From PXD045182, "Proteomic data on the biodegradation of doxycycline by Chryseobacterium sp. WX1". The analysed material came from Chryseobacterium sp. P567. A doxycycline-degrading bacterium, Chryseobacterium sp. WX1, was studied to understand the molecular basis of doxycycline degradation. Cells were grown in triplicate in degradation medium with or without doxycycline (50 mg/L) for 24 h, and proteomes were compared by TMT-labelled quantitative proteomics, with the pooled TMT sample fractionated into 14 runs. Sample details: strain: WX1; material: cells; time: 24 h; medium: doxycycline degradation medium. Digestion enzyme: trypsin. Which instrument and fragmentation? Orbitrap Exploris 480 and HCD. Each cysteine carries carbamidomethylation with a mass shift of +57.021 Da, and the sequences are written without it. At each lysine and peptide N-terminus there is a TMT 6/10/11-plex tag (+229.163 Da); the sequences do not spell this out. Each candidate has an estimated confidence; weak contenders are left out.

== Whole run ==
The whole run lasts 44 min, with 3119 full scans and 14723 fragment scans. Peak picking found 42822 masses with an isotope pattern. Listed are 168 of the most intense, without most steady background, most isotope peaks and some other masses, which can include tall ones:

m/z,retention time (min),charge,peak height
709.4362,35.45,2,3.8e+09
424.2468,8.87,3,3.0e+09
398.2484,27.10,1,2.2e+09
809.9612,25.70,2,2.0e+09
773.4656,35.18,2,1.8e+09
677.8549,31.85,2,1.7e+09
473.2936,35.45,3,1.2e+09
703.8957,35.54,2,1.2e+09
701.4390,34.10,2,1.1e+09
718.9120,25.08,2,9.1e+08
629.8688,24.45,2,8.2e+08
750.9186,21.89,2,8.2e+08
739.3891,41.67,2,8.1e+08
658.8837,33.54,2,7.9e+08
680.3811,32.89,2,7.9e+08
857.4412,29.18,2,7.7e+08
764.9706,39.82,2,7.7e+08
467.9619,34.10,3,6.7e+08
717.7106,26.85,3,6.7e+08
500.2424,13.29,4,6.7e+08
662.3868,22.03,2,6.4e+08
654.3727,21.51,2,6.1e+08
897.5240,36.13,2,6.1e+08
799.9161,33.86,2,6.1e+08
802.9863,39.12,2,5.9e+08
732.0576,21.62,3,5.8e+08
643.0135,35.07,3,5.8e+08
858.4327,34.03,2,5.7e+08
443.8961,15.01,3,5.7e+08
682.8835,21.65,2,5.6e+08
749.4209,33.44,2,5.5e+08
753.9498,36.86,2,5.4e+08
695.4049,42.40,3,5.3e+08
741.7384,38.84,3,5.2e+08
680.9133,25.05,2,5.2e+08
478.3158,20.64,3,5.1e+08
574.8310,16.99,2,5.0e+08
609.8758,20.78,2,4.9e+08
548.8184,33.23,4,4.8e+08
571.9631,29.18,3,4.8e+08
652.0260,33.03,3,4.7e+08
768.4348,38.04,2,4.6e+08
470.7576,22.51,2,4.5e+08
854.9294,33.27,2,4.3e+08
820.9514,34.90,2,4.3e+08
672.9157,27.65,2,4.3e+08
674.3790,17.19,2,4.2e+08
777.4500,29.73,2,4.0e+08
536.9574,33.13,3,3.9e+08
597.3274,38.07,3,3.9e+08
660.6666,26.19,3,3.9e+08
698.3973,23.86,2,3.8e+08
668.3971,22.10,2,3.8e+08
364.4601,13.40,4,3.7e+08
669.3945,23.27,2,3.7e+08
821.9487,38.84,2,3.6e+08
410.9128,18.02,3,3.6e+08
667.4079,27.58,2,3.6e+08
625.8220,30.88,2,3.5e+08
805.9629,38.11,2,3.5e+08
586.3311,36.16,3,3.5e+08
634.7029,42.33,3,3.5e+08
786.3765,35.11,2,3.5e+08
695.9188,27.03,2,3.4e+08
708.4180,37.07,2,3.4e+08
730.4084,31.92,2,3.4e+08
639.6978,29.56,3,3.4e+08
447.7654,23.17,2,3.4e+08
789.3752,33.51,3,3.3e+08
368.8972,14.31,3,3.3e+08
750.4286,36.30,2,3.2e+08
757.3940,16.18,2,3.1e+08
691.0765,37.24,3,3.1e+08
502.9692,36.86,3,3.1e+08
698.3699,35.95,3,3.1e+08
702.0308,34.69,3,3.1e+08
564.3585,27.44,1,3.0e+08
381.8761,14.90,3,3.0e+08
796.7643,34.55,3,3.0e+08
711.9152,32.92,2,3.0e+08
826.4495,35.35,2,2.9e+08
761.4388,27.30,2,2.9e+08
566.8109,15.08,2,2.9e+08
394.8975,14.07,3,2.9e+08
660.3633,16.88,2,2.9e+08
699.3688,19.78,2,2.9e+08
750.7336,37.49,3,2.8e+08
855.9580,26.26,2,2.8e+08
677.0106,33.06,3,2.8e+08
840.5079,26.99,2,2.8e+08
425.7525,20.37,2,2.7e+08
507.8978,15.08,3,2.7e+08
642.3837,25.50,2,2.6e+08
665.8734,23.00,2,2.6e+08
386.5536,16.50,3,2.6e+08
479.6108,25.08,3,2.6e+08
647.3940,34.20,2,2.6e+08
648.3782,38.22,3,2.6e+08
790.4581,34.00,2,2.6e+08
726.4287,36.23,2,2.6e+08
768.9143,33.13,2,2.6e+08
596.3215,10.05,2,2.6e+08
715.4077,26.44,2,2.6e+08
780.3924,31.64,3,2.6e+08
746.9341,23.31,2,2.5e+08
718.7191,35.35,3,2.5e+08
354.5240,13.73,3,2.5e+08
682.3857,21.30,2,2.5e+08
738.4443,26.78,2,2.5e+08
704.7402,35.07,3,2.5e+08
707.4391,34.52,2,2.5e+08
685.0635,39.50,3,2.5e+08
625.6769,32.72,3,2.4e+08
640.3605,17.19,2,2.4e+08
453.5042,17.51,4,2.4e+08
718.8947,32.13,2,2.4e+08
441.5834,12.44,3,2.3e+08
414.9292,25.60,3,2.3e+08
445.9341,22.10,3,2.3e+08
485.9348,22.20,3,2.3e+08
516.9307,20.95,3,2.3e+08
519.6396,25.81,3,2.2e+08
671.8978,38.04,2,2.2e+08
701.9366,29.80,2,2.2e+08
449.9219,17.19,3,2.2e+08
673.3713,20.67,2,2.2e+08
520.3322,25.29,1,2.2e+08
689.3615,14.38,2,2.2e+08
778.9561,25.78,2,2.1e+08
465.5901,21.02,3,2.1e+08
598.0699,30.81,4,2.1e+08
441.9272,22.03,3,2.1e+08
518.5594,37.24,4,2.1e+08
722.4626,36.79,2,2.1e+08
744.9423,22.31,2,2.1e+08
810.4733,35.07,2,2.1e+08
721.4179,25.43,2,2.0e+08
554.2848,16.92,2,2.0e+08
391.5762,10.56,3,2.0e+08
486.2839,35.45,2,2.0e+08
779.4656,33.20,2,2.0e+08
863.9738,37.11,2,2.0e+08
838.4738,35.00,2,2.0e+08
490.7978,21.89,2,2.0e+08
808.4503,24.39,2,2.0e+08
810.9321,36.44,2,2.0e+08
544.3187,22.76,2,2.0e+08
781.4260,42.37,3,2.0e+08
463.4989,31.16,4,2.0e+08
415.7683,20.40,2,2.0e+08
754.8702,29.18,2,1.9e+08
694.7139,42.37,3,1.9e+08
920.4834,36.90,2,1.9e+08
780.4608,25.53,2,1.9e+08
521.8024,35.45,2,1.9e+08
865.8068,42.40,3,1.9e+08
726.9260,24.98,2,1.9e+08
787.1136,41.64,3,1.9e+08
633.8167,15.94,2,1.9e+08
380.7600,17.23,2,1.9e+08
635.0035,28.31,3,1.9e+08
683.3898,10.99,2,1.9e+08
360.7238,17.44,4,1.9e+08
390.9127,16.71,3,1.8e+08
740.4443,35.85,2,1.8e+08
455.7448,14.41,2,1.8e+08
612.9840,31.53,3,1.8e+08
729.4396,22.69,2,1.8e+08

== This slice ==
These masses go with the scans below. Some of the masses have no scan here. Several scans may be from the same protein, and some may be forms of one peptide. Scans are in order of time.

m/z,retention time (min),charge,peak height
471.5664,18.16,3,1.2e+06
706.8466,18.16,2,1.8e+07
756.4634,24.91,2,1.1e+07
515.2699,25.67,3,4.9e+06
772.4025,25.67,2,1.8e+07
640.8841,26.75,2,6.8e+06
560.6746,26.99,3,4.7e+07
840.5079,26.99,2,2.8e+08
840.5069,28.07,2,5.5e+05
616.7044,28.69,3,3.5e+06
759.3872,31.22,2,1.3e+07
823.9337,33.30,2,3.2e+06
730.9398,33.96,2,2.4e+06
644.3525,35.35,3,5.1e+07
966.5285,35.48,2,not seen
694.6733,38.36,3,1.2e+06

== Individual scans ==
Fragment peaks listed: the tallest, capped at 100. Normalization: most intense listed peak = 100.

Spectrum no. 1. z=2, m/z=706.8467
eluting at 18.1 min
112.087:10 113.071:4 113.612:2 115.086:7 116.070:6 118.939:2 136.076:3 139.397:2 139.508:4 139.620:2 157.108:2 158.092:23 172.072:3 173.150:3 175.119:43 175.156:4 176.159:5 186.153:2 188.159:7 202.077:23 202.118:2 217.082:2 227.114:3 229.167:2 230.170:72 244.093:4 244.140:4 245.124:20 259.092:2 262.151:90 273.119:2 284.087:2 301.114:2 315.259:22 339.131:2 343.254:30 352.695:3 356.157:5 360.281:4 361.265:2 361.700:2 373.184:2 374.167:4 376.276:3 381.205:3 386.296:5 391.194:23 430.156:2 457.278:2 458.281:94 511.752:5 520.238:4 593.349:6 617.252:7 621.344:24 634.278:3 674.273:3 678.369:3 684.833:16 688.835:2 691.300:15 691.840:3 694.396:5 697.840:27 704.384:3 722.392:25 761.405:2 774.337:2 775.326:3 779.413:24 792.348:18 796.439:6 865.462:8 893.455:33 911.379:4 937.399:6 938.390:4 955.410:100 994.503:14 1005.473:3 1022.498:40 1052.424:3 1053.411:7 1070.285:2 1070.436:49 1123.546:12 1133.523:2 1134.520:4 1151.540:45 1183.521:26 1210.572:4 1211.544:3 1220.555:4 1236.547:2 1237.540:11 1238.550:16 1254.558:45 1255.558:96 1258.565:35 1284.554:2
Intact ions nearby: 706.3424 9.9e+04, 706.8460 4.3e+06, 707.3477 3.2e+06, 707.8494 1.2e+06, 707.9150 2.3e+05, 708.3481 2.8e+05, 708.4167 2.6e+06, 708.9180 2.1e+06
Ion assignments: 175.119 is y1 +R | 262.151 is y2 +S | 391.194 is y3 +E | 520.238 is y4 +E | 634.278 is y5 +N | 691.300 is y6 +G | 792.348 is y7 +T | 955.410 is y8 +Y | 1070.436 is y9 +D | 343.254 is b1 +L | 458.281 is b2 +D | 621.344 is b3 +Y | 722.392 is b4 +T | 779.413 is b5 +G | 893.455 is b6 +N | 1022.498 is b7 +E | 1151.540 is b8 +E | 157.108 is y1-H2O | 158.092 is y1-NH3 | 244.140 is y2-H2O | 245.124 is y2-NH3 | 373.184 is y3-H2O | 374.167 is y3-NH3 | 617.252 is y5-NH3 | 674.273 is y6-NH3 | 774.337 is y7-H2O | 775.326 is y7-NH3 | 937.399 is y8-H2O | 938.390 is y8-NH3 | 1052.424 is y9-H2O | 1053.411 is y9-NH3 | 704.384 is b4-H2O | 761.405 is b5-H2O | 1005.473 is b7-NH3 | 1133.523 is b8-H2O | 1134.520 is b8-NH3 | 1220.555 is b9-H2O | 315.259 is a1 | 593.349 is a3 | 694.396 is a4 | 865.462 is a6 | 994.503 is a7 | 1123.546 is a8 | 697.840 is parent-H2O²⁺ | 172.072 is internal-GN | 217.082 is internal-ES | 244.093 is internal-NE | 259.092 is internal-EE | 273.119 is internal-TGN | 301.114 is internal-GNE | 430.156 is internal-GNEE | 112.087 is Imm-R-NH3 | 136.076 is Imm-Y | 230.170 is cleaved tag
Likeliest peptide: LDYTGNEESR, probability 0.99
Protein: Type IX secretion system outer membrane channel protein PorV (porV, A0A411DIV8, Chryseobacterium indologenes)

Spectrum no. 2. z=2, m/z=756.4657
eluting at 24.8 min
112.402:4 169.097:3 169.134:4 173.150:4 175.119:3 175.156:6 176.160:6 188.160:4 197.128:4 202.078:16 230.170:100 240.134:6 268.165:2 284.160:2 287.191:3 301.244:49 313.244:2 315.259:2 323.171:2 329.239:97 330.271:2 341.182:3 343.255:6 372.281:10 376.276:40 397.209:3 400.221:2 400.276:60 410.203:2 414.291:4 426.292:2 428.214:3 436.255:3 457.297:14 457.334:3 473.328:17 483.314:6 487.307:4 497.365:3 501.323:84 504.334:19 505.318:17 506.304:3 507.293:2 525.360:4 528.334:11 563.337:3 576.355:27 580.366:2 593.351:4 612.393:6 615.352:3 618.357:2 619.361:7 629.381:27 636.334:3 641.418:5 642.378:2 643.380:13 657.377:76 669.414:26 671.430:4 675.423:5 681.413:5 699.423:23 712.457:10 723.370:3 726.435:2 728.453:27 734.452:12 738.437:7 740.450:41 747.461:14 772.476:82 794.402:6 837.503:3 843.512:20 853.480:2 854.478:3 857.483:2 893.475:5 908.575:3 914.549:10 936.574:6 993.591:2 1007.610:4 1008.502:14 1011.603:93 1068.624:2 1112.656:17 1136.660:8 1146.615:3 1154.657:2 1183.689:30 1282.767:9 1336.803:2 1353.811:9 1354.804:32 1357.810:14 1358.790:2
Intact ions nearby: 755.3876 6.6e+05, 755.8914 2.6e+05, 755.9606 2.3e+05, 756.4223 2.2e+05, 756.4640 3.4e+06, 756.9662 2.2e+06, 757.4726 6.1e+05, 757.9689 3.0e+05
Ion assignments: 376.276 is y1 +K | 505.318 is y2 +E | 576.355 is y3 +A | 675.423 is y4 +V | 772.476 is y5 +P | 843.512 is y6 +A | 914.549 is y7 +A | 1011.603 is y8 +P | 506.304 is y8²⁺ | 1112.656 is y9 +T | 1183.689 is y10 +A | 329.239 is b1 +V | 400.276 is b2 +A | 501.323 is b3 +T | 669.414 is b5 +PA | 740.450 is b6 +A | 837.503 is b7 +P | 936.574 is b8 +V | 1007.610 is b9 +A | 1136.660 is b10 +E | 487.307 is y2-H2O | 993.591 is y8-H2O | 483.314 is b3-H2O | 580.366 is b4-H2O | 301.244 is a1 | 372.281 is a2 | 473.328 is a3 | 641.418 is a5 | 712.457 is a6 | 908.575 is a8 | 747.461 is parent-H2O²⁺ | 169.097 is internal-PA | 169.134 is internal-PV-CO | 197.128 is internal-PV | 240.134 is internal-PAA | 268.165 is internal-APV | 341.182 is internal-ATPA | 397.209 is internal-PVAE | 436.255 is internal-PAAPV | 507.293 is internal-PAAPVA | 230.170 is cleaved tag
Likeliest peptide: VATPAAPVAEK, probability 0.70; alternatively another sequence or form, probability 0.30

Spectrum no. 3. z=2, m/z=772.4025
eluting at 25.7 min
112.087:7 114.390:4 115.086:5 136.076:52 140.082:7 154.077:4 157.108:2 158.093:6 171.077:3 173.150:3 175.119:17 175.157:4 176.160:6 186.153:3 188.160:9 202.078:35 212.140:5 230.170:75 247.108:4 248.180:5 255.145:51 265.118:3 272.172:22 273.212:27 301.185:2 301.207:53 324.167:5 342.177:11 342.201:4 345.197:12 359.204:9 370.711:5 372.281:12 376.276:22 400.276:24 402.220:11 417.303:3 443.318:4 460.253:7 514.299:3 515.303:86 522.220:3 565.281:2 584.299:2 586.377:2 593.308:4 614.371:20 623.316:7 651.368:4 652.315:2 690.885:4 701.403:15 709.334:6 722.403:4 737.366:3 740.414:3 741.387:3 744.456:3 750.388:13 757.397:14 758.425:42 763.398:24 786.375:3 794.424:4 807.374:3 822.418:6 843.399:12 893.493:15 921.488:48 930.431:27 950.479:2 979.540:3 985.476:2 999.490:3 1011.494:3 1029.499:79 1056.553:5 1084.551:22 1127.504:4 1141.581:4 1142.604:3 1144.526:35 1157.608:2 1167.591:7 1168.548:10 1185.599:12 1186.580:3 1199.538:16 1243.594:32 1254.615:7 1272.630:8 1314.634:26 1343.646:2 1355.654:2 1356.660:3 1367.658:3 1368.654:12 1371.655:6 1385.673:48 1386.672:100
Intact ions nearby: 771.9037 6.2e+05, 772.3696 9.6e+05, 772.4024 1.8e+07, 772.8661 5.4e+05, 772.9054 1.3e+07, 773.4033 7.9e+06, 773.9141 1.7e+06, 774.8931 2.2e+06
Ion assignments: 175.119 is y1 +R | 272.172 is y2 +P | 359.204 is y3 +S | 460.253 is y4 +T | 623.316 is y5 +Y | 786.375 is y6 +Y | 843.399 is y7 +G | 930.431 is y8 +S | 1029.499 is y9 +V | 1144.526 is y10 +D | 1243.594 is y11 +V | 301.207 is b1 +A | 400.276 is b2 +V | 515.303 is b3 +D | 614.371 is b4 +V | 701.403 is b5 +S | 758.425 is b6 +G | 921.488 is b7 +Y | 1084.551 is b8 +Y | 1185.599 is b9 +T | 1272.630 is b10 +S | 157.108 is y1-H2O | 158.093 is y1-NH3 | 255.145 is y2-NH3 | 342.177 is y3-NH3 | 1011.494 is y9-H2O | 1127.504 is y10-NH3 | 740.414 is b6-H2O | 1167.591 is b9-H2O | 1254.615 is b10-H2O | 273.212 is a1 | 372.281 is a2 | 586.377 is a4 | 893.493 is a7 | 1056.553 is a8 | 1157.608 is a9 | 763.398 is parent-H2O²⁺ | 247.108 is internal-YT-H2O | 265.118 is internal-YT | 112.087 is Imm-R-NH3 | 136.076 is Imm-Y | 230.170 is cleaved tag
Likeliest peptide: AVDVSGYYTSPR, probability 0.99
Protein: Type IX secretion system outer membrane channel protein PorV (porV, A0A411DIV8, Chryseobacterium indologenes)

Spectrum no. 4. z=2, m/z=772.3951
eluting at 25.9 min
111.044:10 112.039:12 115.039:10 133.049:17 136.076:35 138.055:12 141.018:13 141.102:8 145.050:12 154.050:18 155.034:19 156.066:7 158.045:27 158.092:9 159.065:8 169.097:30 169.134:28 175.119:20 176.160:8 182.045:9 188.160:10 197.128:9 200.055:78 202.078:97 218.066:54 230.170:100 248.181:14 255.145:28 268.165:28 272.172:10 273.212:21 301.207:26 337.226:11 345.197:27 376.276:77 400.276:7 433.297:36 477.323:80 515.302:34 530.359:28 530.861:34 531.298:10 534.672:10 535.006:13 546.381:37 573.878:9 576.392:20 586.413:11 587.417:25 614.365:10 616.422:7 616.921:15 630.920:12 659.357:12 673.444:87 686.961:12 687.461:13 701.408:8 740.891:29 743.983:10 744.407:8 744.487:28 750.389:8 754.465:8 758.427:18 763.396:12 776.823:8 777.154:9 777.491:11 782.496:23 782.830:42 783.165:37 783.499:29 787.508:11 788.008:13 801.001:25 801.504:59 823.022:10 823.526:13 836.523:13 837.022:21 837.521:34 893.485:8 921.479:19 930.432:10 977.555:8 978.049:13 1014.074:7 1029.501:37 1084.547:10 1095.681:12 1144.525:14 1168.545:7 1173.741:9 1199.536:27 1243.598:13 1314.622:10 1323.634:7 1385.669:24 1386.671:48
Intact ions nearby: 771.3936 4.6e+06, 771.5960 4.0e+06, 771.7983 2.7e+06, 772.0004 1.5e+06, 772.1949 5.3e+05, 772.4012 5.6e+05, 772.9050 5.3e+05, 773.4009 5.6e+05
Same precursor as scan 3 and at about the same time. Shared peaks include that scan's b7, b8, y1, y2, y8, y9, y10 and y11.
Ion assignments: 175.119 is y1 +R | 272.172 is y2 +P | 930.432 is y8 | 1029.501 is y9 +V | 1144.525 is y10 +D | 1243.598 is y11 +V | 301.207 is b1 +A | 400.276 is b2 +V | 515.302 is b3 +D | 614.365 is b4 +V | 701.408 is b5 +S | 758.427 is b6 +G | 921.479 is b7 +Y | 1084.547 is b8 +Y | 158.092 is y1-NH3 | 255.145 is y2-NH3 | 273.212 is a1 | 763.396 is parent-H2O²⁺ | 136.076 is Imm-Y | 230.170 is cleaved tag
Likeliest peptide: AVDVSGYYTSPR, probability 0.90
Protein: Type IX secretion system outer membrane channel protein PorV (porV, A0A411DIV8, Chryseobacterium indologenes)

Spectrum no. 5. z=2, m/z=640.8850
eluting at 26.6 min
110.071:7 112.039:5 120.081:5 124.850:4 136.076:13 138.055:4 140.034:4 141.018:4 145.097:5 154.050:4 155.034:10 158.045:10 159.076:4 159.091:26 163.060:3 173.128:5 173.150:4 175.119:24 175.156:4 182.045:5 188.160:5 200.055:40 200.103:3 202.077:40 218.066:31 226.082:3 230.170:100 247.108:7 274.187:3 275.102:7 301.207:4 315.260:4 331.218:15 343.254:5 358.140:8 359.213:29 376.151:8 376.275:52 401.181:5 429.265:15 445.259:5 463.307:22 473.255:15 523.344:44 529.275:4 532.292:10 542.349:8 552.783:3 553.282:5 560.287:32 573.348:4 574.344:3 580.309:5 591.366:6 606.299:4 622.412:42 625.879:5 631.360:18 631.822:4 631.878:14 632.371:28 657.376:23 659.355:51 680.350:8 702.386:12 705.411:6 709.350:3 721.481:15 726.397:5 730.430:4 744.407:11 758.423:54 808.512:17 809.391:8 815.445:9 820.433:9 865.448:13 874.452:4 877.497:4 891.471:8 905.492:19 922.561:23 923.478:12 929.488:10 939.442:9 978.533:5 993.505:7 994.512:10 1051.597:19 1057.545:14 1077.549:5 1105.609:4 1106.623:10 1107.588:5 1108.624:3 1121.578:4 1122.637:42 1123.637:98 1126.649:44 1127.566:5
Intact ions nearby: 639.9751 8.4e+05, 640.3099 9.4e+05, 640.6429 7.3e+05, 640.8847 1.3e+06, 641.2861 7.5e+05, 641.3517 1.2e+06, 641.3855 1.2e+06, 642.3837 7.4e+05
Ion assignments: 376.275 is y1 +K | 523.344 is y2 +F | 622.412 is y3 +V | 721.481 is y4 +V | 808.512 is y5 +S | 922.561 is y6 +N | 359.213 is b1 +E | 473.255 is b2 +N | 560.287 is b3 +S | 659.355 is b4 +V | 758.423 is b5 +V | 905.492 is b6 +F | 331.218 is a1 | 445.259 is a2 | 532.292 is a3 | 631.360 is a4 | 730.430 is a5 | 877.497 is a6 | 631.878 is parent-H2O²⁺ | 632.371 is parent-NH3²⁺ | 120.081 is Imm-F | 230.170 is cleaved tag
Likeliest peptide: ENSVVFK, probability 0.99
Protein: YpdA family putative bacillithiol disulfide reductase (ypdA, A0A411DJ21, Chryseobacterium indologenes)

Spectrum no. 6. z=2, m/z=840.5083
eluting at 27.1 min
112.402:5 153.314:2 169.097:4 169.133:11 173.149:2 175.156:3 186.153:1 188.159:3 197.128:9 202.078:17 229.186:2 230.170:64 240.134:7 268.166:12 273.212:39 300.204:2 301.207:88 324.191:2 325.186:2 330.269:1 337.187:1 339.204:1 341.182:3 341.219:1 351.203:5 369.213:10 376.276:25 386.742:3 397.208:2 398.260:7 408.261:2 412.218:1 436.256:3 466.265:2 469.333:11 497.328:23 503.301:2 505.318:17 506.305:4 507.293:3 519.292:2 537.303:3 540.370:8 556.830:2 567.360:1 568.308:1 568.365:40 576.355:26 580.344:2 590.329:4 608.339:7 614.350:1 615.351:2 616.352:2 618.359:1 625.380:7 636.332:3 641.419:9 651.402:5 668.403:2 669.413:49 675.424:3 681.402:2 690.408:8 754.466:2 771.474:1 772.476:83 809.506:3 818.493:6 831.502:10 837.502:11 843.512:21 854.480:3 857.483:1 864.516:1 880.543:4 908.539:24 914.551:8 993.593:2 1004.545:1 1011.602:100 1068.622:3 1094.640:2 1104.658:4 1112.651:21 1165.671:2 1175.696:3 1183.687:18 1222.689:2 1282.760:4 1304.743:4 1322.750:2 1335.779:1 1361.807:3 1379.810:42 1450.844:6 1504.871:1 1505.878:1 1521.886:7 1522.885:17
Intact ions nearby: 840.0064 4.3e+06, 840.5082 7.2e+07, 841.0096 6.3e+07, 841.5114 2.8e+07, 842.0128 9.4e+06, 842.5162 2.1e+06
Ion assignments: 376.276 is y1 +K | 505.318 is y2 +E | 576.355 is y3 +A | 675.424 is y4 +V | 772.476 is y5 +P | 843.512 is y6 +A | 914.551 is y7 +A | 1011.602 is y8 +P | 506.305 is y8²⁺ | 1112.651 is y9 +T | 556.830 is y9²⁺ | 1183.687 is y10 +A | 1282.760 is y11 +V | 1379.810 is y12 +P | 690.408 is y12²⁺ | 301.207 is b1 +A | 398.260 is b2 +P | 497.328 is b3 +V | 568.365 is b4 +A | 669.413 is b5 +T | 837.502 is b7 +PA | 908.539 is b8 +A | 1104.658 is b10 +PV | 1175.696 is b11 +A | 1304.743 is b12 +E | 754.466 is y5-H2O | 993.593 is y8-H2O | 1094.640 is y9-H2O | 1165.671 is y10-H2O | 1361.807 is y12-H2O | 681.402 is y12-H2O²⁺ | 651.402 is b5-H2O | 273.212 is a1 | 469.333 is a3 | 540.370 is a4 | 641.419 is a5 | 809.506 is a7 | 880.543 is a8 | 831.502 is parent-H2O²⁺ | 169.097 is internal-PA | 169.133 is internal-PV-CO | 197.128 is internal-PV | 240.134 is internal-PAA | 268.166 is internal-PVA | 337.187 is internal-PAAP | 339.204 is internal-AAPV | 341.182 is internal-ATPA | 369.213 is internal-PVAT | 397.208 is internal-PVAE | 436.256 is internal-PAAPV | 466.265 is internal-PVATP | 507.293 is internal-PAAPVA | 537.303 is internal-PVATPA | 230.170 is cleaved tag
Likeliest peptide: APVATPAAPVAEK, probability 0.70; alternatively another sequence or form, probability 0.30

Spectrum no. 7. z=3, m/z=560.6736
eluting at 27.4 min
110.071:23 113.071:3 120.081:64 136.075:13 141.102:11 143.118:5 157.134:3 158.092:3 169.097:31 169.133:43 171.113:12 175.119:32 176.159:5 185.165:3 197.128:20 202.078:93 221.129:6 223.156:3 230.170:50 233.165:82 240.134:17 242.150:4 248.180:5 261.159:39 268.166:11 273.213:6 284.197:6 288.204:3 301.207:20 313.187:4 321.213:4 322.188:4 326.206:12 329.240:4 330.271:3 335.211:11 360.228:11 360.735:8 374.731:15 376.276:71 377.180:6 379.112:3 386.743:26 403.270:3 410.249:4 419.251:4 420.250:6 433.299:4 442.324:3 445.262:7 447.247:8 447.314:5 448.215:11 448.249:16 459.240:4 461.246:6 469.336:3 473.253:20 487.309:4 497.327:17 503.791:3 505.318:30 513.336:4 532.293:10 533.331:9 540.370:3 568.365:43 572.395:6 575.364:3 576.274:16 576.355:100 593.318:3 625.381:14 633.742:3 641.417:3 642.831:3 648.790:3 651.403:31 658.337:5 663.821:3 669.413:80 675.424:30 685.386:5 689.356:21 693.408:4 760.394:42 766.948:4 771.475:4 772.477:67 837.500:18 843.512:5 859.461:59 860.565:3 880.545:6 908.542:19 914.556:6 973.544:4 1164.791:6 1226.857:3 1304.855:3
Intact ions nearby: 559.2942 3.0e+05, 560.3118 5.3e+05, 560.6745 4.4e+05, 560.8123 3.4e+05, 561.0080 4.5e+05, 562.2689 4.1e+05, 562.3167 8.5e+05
Ion assignments: 376.276 is y1 +K | 505.318 is y2 +E | 576.355 is y3 +A | 675.424 is y4 +V | 772.477 is y5 +P | 386.743 is y5²⁺ | 843.512 is y6 +A | 914.556 is y7 +A | 301.207 is b1 +A | 497.327 is b3 +PV | 568.365 is b4 +A | 669.413 is b5 +T | 837.500 is b7 +PA | 908.542 is b8 +A | 487.309 is y2-H2O | 651.403 is b5-H2O | 273.213 is a1 | 469.336 is a3 | 540.370 is a4 | 641.417 is a5 | 880.545 is a8 | 240.134 is internal-PAA | 268.166 is internal-PVA | 230.170 is cleaved tag
Likeliest peptide: APVATPAAPVAEK, probability 0.50; alternatively APVATPAAVPAEK, probability 0.25; alternatively another sequence or form, probability 0.25
The peaks leave doubt about the order of one residue pair.

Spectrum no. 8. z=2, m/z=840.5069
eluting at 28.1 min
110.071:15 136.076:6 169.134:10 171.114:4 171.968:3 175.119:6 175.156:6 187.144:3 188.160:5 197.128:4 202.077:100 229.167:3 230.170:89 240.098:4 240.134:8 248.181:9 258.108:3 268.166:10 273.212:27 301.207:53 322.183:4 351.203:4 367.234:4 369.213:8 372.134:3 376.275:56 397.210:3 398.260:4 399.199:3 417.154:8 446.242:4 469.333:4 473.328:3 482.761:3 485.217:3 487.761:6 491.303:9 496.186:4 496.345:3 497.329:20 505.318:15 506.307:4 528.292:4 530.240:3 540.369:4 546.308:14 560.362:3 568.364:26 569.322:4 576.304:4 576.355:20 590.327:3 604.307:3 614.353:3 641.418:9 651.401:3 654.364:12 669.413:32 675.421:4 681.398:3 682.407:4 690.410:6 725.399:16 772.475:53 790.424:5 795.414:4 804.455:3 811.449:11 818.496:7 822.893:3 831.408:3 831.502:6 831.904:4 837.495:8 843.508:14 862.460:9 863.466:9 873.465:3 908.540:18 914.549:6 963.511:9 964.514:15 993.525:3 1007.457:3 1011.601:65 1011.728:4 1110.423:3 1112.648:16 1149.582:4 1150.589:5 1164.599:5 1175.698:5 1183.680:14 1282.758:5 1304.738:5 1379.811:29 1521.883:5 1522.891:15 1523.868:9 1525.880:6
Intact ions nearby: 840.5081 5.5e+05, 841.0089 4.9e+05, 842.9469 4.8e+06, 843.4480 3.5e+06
Ion assignments: 376.275 is y1 +K | 505.318 is y2 +E | 576.355 is y3 +A | 772.475 is y5 +VP | 843.508 is y6 +A | 914.549 is y7 +A | 1011.601 is y8 +P | 506.307 is y8²⁺ | 1112.648 is y9 +T | 1183.680 is y10 +A | 1282.758 is y11 +V | 1379.811 is y12 +P | 690.410 is y12²⁺ | 301.207 is b1 +A | 398.260 is b2 +P | 497.329 is b3 +V | 568.364 is b4 +A | 669.413 is b5 +T | 837.495 is b7 +PA | 908.540 is b8 +A | 1175.698 is b11 +VPA | 1304.738 is b12 +E | 681.398 is y12-H2O²⁺ | 651.401 is b5-H2O | 273.212 is a1 | 469.333 is a3 | 540.369 is a4 | 641.418 is a5 | 831.502 is parent-H2O²⁺ | 169.134 is internal-PV-CO | 171.114 is internal-VA | 197.128 is internal-PV | 240.134 is internal-PAA | 268.166 is internal-PVA | 369.213 is internal-PVAT | 397.210 is internal-VPAE | 230.170 is cleaved tag
Likeliest peptide: APVATPAAVPAEK, probability 0.60; alternatively APVATPAAPVAEK, probability 0.35
The peaks leave doubt about the order of one residue pair.
Protein: Biotin carboxyl carrier protein of acetyl-CoA carboxylase (accB, A0A5R9PQ07, Chryseobacterium indologenes), if the peptide is right

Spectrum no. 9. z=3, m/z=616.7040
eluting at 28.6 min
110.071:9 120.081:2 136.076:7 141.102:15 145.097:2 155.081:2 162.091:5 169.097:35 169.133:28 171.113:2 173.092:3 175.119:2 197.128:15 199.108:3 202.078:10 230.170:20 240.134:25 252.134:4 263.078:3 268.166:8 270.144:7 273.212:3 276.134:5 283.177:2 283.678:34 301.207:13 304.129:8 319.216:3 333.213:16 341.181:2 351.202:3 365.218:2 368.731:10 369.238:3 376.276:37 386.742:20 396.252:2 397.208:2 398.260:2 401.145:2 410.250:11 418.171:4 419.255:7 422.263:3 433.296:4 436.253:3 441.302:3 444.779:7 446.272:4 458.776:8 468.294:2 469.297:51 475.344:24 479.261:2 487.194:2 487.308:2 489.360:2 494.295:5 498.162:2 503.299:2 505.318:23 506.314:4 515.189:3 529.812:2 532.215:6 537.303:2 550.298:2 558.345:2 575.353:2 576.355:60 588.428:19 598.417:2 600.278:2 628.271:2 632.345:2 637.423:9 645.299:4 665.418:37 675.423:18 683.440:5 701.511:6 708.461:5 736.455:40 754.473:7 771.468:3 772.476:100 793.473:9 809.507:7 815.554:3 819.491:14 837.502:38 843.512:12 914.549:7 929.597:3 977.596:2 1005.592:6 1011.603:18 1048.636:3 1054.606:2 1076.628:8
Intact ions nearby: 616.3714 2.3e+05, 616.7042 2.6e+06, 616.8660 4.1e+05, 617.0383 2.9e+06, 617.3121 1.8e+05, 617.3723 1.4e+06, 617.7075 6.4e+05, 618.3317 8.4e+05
Ion assignments: 376.276 is y1 +K | 505.318 is y2 +E | 576.355 is y3 +A | 675.423 is y4 +V | 772.476 is y5 +P | 386.742 is y5²⁺ | 843.512 is y6 +A | 422.263 is y6²⁺ | 914.549 is y7 +A | 1011.603 is y8 +P | 301.207 is b1 +A | 398.260 is b2 +P | 469.297 is b3 +A | 665.418 is b5 +PV | 736.455 is b6 +A | 837.502 is b7 +T | 1005.592 is b9 +PA | 1076.628 is b10 +A | 487.308 is y2-H2O | 558.345 is y3-H2O | 819.491 is b7-H2O | 273.212 is a1 | 441.302 is a3 | 637.423 is a5 | 708.461 is a6 | 809.507 is a7 | 977.596 is a9 | 1048.636 is a10 | 141.102 is internal-PA-CO | 145.097 is internal-AT-CO | 155.081 is internal-AT-H2O | 169.097 is internal-PA | 169.133 is internal-PV-CO | 171.113 is internal-VA | 173.092 is internal-AT | 197.128 is internal-PV | 199.108 is internal-TP | 240.134 is internal-PAA | 252.134 is internal-ATP-H2O | 268.166 is internal-APV | 270.144 is internal-ATP | 341.181 is internal-ATPA | 365.218 is internal-PAPV | 397.208 is internal-PVAE | 436.253 is internal-PAPVA | 537.303 is internal-PAPVAT | 230.170 is cleaved tag
Likeliest peptide: APAPVATPAAPVAEK, probability 0.70; alternatively another sequence or form, probability 0.30

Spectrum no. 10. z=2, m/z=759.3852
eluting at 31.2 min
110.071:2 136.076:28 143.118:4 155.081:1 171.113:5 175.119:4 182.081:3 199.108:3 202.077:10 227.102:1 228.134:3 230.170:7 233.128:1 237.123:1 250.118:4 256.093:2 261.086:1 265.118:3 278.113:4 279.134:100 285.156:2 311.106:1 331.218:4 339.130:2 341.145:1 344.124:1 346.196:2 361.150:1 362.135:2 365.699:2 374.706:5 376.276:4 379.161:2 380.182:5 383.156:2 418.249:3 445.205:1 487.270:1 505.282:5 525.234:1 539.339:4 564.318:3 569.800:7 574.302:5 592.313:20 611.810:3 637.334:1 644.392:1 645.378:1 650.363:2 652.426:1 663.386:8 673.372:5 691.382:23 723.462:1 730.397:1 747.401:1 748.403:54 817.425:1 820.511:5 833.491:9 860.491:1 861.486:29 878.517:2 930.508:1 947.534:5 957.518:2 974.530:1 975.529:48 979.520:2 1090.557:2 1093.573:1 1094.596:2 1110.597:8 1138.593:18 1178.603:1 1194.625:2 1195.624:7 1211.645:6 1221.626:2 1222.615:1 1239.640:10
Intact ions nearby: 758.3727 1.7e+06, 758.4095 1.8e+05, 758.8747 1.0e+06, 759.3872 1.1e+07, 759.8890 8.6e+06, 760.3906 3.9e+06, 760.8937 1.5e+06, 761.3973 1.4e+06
Ion assignments: 182.081 is y1 +Y | 279.134 is y2 +P | 380.182 is y3 +T | 331.218 is b1 +T | 418.249 is b2 +S | 505.282 is b3 +S | 592.313 is b4 +S | 691.382 is b5 +V | 748.403 is b6 +G | 861.486 is b7 +L | 975.529 is b8 +N | 1138.593 is b9 +Y | 1239.640 is b10 +T | 525.234 is y4-H2O | 487.270 is b3-H2O | 574.302 is b4-H2O | 673.372 is b5-H2O | 730.397 is b6-H2O | 957.518 is b8-H2O | 1221.626 is b10-H2O | 1222.615 is b10-NH3 | 564.318 is a4 | 663.386 is a5 | 833.491 is a7 | 947.534 is a8 | 1110.597 is a9 | 1211.645 is a10 | 143.118 is internal-GL-CO | 171.113 is internal-GL | 199.108 is internal-TP | 228.134 is internal-LN | 237.123 is internal-YT-CO | 250.118 is internal-NY-CO | 265.118 is internal-YT | 278.113 is internal-NY | 285.156 is internal-GLN | 361.150 is internal-NYT-H2O | 379.161 is internal-NYT | 136.076 is Imm-Y | 230.170 is cleaved tag
Likeliest peptide: TSSSVGLNYTPY, probability 0.99
Protein: Type IX secretion system outer membrane channel protein PorV (porV, A0A411DIV8, Chryseobacterium indologenes)

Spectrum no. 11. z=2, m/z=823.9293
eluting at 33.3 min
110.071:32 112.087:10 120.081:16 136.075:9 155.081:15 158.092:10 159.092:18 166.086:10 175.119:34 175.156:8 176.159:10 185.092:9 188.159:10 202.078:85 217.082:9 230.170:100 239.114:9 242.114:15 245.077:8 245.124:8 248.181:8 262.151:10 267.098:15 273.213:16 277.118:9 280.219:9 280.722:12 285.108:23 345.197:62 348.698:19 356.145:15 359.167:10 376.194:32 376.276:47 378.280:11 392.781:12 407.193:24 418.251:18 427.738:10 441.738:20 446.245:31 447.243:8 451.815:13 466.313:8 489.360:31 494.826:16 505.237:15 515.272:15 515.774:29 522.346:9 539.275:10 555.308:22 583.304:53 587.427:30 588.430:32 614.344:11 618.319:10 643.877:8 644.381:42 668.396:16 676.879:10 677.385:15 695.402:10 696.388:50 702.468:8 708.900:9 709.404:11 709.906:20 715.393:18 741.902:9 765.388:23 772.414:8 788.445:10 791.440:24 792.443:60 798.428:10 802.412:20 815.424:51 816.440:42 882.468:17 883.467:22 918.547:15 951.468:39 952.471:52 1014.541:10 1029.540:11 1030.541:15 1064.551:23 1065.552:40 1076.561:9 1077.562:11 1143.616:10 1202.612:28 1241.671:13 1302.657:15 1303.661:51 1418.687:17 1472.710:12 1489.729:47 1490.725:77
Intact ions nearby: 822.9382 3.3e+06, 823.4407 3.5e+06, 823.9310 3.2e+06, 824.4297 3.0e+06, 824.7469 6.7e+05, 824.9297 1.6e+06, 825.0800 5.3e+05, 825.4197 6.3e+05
Ion assignments: 175.119 is y1 +R | 262.151 is y2 +S | 376.194 is y3 +N | 505.237 is y4 +E | 618.319 is y5 +I | 765.388 is y6 +F | 951.468 is y7 +W | 1064.551 is y8 +L | 1302.657 is y10 +TH | 345.197 is b1 +D | 446.245 is b2 +T | 583.304 is b3 +H | 696.388 is b4 +L | 882.468 is b5 +W | 441.738 is b5²⁺ | 1029.540 is b6 +F | 515.272 is b6²⁺ | 158.092 is y1-NH3 | 245.124 is y2-NH3 | 359.167 is y3-NH3 | 418.251 is a2 | 555.308 is a3 | 668.396 is a4 | 447.243 is internal-LWF | 110.071 is Imm-H | 112.087 is Imm-R-NH3 | 120.081 is Imm-F | 159.092 is Imm-W | 230.170 is cleaved tag
Likeliest peptide: DTHLWFIENSR, probability 0.99
Protein: YpdA family putative bacillithiol disulfide reductase (ypdA, A0A411DJ21, Chryseobacterium indologenes)

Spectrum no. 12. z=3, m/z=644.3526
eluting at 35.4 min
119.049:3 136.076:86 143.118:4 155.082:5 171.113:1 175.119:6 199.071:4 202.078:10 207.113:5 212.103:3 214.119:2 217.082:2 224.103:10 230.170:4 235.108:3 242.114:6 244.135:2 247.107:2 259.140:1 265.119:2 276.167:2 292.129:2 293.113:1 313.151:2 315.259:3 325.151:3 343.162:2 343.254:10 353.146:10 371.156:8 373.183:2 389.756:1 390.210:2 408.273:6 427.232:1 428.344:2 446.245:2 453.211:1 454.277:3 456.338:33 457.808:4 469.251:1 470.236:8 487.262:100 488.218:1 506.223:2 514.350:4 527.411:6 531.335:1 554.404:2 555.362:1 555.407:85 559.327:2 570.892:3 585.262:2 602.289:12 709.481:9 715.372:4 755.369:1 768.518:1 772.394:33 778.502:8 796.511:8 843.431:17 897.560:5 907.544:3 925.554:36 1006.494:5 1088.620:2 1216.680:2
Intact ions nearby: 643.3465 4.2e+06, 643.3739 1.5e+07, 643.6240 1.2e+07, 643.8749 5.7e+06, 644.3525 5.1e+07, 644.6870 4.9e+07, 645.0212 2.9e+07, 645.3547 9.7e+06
Ion assignments: 175.119 is y1 +R | 276.167 is y2 +T | 390.210 is y3 +N | 487.262 is y4 +P | 244.135 is y4²⁺ | 602.289 is y5 +D | 715.372 is y6 +I | 772.394 is y7 +G | 843.431 is y8 +A | 1006.494 is y9 +Y | 343.254 is b1 +L | 456.338 is b2 +L | 555.407 is b3 +V | 709.481 is b5 +PG | 796.511 is b6 +S | 925.554 is b7 +E | 1088.620 is b8 +Y | 1216.680 is b10 +AG | 259.140 is y2-NH3 | 373.183 is y3-NH3 | 469.251 is y4-H2O | 470.236 is y4-NH3 | 585.262 is y5-NH3 | 755.369 is y7-NH3 | 778.502 is b6-H2O | 907.544 is b7-H2O | 315.259 is a1 | 428.344 is a2 | 527.411 is a3 | 768.518 is a6 | 897.560 is a7 | 143.118 is internal-GI-CO | 155.082 is internal-PG | 171.113 is internal-GI | 199.071 is internal-SE-H2O | 207.113 is internal-YA-CO | 212.103 is internal-PN | 217.082 is internal-SE | 224.103 is internal-PGS-H2O | 235.108 is internal-YA | 242.114 is internal-PGS | 265.119 is internal-EY-CO | 292.129 is internal-YAG | 293.113 is internal-EY | 313.151 is internal-PNT | 371.156 is internal-PGSE | 136.076 is Imm-Y | 230.170 is cleaved tag
Likeliest peptide: LLVPGSEYAGIDPNTR, probability 0.75; alternatively ILVPGSEYAGIDPNTR, probability 0.25
The sequence fits with Ile and with Leu.
Protein: Type IX secretion system outer membrane channel protein PorV (porV, A0A411DIV8, Chryseobacterium indologenes)

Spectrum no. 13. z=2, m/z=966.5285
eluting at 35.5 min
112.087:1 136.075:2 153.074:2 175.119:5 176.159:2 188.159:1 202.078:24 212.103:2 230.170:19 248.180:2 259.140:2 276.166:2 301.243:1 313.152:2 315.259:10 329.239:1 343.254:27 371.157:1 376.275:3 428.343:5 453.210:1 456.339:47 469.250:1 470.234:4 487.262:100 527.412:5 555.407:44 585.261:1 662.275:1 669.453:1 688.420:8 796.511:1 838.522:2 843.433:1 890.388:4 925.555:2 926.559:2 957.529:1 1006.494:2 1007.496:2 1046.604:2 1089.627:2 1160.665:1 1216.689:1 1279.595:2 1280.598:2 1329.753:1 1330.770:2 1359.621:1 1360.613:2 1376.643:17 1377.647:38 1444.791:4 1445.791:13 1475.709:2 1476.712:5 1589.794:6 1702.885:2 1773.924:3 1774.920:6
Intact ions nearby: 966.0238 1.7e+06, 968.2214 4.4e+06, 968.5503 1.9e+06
Ion assignments: 175.119 is y1 +R | 276.166 is y2 +T | 487.262 is y4 +PN | 843.433 is y8 | 1006.494 is y9 +Y | 1279.595 is y12 +GSE | 1376.643 is y13 +P | 1475.709 is y14 +V | 343.254 is b1 +L | 456.339 is b2 +L | 555.407 is b3 +V | 796.511 is b6 +PGS | 925.555 is b7 +E | 1216.689 is b10 +YAG | 1329.753 is b11 +I | 1444.791 is b12 +D | 259.140 is y2-NH3 | 469.250 is y4-H2O | 470.234 is y4-NH3 | 585.261 is y5-NH3 | 1359.621 is y13-NH3 | 315.259 is a1 | 428.343 is a2 | 527.412 is a3 | 212.103 is internal-PN | 313.152 is internal-PNT | 371.157 is internal-PGSE | 112.087 is Imm-R-NH3 | 136.075 is Imm-Y | 230.170 is cleaved tag | 926.559 is b7 13C | 1007.496 is y9 13C | 1280.598 is y12 13C | 1377.647 is y13 13C | 1445.791 is b12 13C | 1476.712 is y14 13C
Likeliest peptide: LLVPGSEYAGIDPNTR at M+1, probability 0.80; alternatively ILVPGSEYAGIDPNTR at M+1, probability 0.20
The sequence fits with Ile and with Leu.
Protein: Type IX secretion system outer membrane channel protein PorV (porV, A0A411DIV8, Chryseobacterium indologenes)

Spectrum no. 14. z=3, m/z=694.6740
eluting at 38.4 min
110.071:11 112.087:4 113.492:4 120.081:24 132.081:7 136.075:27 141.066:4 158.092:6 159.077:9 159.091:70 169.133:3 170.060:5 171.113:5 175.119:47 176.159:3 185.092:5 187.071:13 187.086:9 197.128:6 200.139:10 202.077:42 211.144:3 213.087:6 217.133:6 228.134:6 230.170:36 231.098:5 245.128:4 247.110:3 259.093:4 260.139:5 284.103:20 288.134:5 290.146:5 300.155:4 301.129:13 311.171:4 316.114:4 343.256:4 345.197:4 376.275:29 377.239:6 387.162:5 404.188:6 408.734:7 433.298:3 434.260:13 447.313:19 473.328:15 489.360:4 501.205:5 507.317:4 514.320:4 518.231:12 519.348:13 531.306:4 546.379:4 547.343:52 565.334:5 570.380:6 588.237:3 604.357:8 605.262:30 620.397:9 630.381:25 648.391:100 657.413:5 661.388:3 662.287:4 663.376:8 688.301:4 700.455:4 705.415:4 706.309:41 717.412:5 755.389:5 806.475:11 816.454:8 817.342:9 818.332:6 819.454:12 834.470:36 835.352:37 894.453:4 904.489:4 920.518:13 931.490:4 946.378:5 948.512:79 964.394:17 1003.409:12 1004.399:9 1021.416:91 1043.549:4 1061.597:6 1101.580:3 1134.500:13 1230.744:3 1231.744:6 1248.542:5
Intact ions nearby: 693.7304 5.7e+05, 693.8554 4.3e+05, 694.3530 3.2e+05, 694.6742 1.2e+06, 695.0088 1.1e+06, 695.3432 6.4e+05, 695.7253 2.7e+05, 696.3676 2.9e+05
Ion assignments: 175.119 is y1 +R | 290.146 is y2 +D | 404.188 is y3 +N | 518.231 is y4 +N | 605.262 is y5 +S | 706.309 is y6 +T | 835.352 is y7 +E | 964.394 is y8 +E | 1021.416 is y9 +G | 1134.500 is y10 +I | 1248.542 is y11 +N | 377.239 is b1 +F | 434.260 is b2 +G | 547.343 is b3 +L | 648.391 is b4 +T | 834.470 is b5 +W | 948.512 is b6 +N | 1061.597 is b7 +I | 158.092 is y1-NH3 | 387.162 is y3-NH3 | 501.205 is y4-NH3 | 588.237 is y5-NH3 | 688.301 is y6-H2O | 817.342 is y7-H2O | 818.332 is y7-NH3 | 946.378 is y8-H2O | 1003.409 is y9-H2O | 630.381 is b4-H2O | 816.454 is b5-H2O | 931.490 is b6-NH3 | 519.348 is a3 | 620.397 is a4 | 806.475 is a5 | 920.518 is a6 | 159.077 is internal-GE-CO | 171.113 is internal-GL | 187.071 is internal-GE | 200.139 is internal-NI-CO | 213.087 is internal-ET-H2O | 228.134 is internal-NI | 231.098 is internal-ET | 259.093 is internal-EE | 260.139 is internal-TW-CO | 288.134 is internal-TW | 300.155 is internal-IGE | 301.129 is internal-WN | 316.114 is internal-GEE | 112.087 is Imm-R-NH3 | 120.081 is Imm-F | 159.091 is Imm-W | 230.170 is cleaved tag
Likeliest peptide: FGLTWNIGEETSNNDR, probability 0.99
Protein: Type IX secretion system outer membrane channel protein PorV (porV, A0A411DIV8, Chryseobacterium indologenes)

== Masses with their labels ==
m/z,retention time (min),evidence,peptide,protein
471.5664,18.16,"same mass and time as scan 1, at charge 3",LDYTGNEESR,porV
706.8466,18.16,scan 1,LDYTGNEESR,porV
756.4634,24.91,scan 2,VATPAAPVAEK (uncertain),-
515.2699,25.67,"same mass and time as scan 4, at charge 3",AVDVSGYYTSPR,porV
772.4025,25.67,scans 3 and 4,AVDVSGYYTSPR,porV
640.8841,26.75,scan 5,ENSVVFK,ypdA
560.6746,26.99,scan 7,APVATPAAPVAEK (only a guess),-
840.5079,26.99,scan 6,APVATPAAPVAEK (uncertain),-
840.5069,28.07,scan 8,APVATPAAVPAEK (uncertain),"accB, if the peptide is right"
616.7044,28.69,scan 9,APAPVATPAAPVAEK (uncertain),-
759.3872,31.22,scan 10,TSSSVGLNYTPY,porV
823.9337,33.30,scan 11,DTHLWFIENSR,ypdA
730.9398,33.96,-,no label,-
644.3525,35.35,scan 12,LLVPGSEYAGIDPNTR (I or L uncertain),porV
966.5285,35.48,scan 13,LLVPGSEYAGIDPNTR at M+1 (I or L uncertain),porV
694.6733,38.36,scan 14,FGLTWNIGEETSNNDR,porV

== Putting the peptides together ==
- Scans 1, 3, 4, 10, 12, 13 and 14: 5 peptides of Type IX secretion system outer membrane channel protein PorV (porV, A0A411DIV8, Chryseobacterium indologenes). These scans cover residues 74-85, 189-200, 224-233, 265-280 and 372-387 of its 387 residues.
- Scans 5 and 11: 2 peptides of YpdA family putative bacillithiol disulfide reductase (ypdA, A0A411DJ21, Chryseobacterium indologenes). These scans cover residues 225-231 and 297-307 of its 323 residues.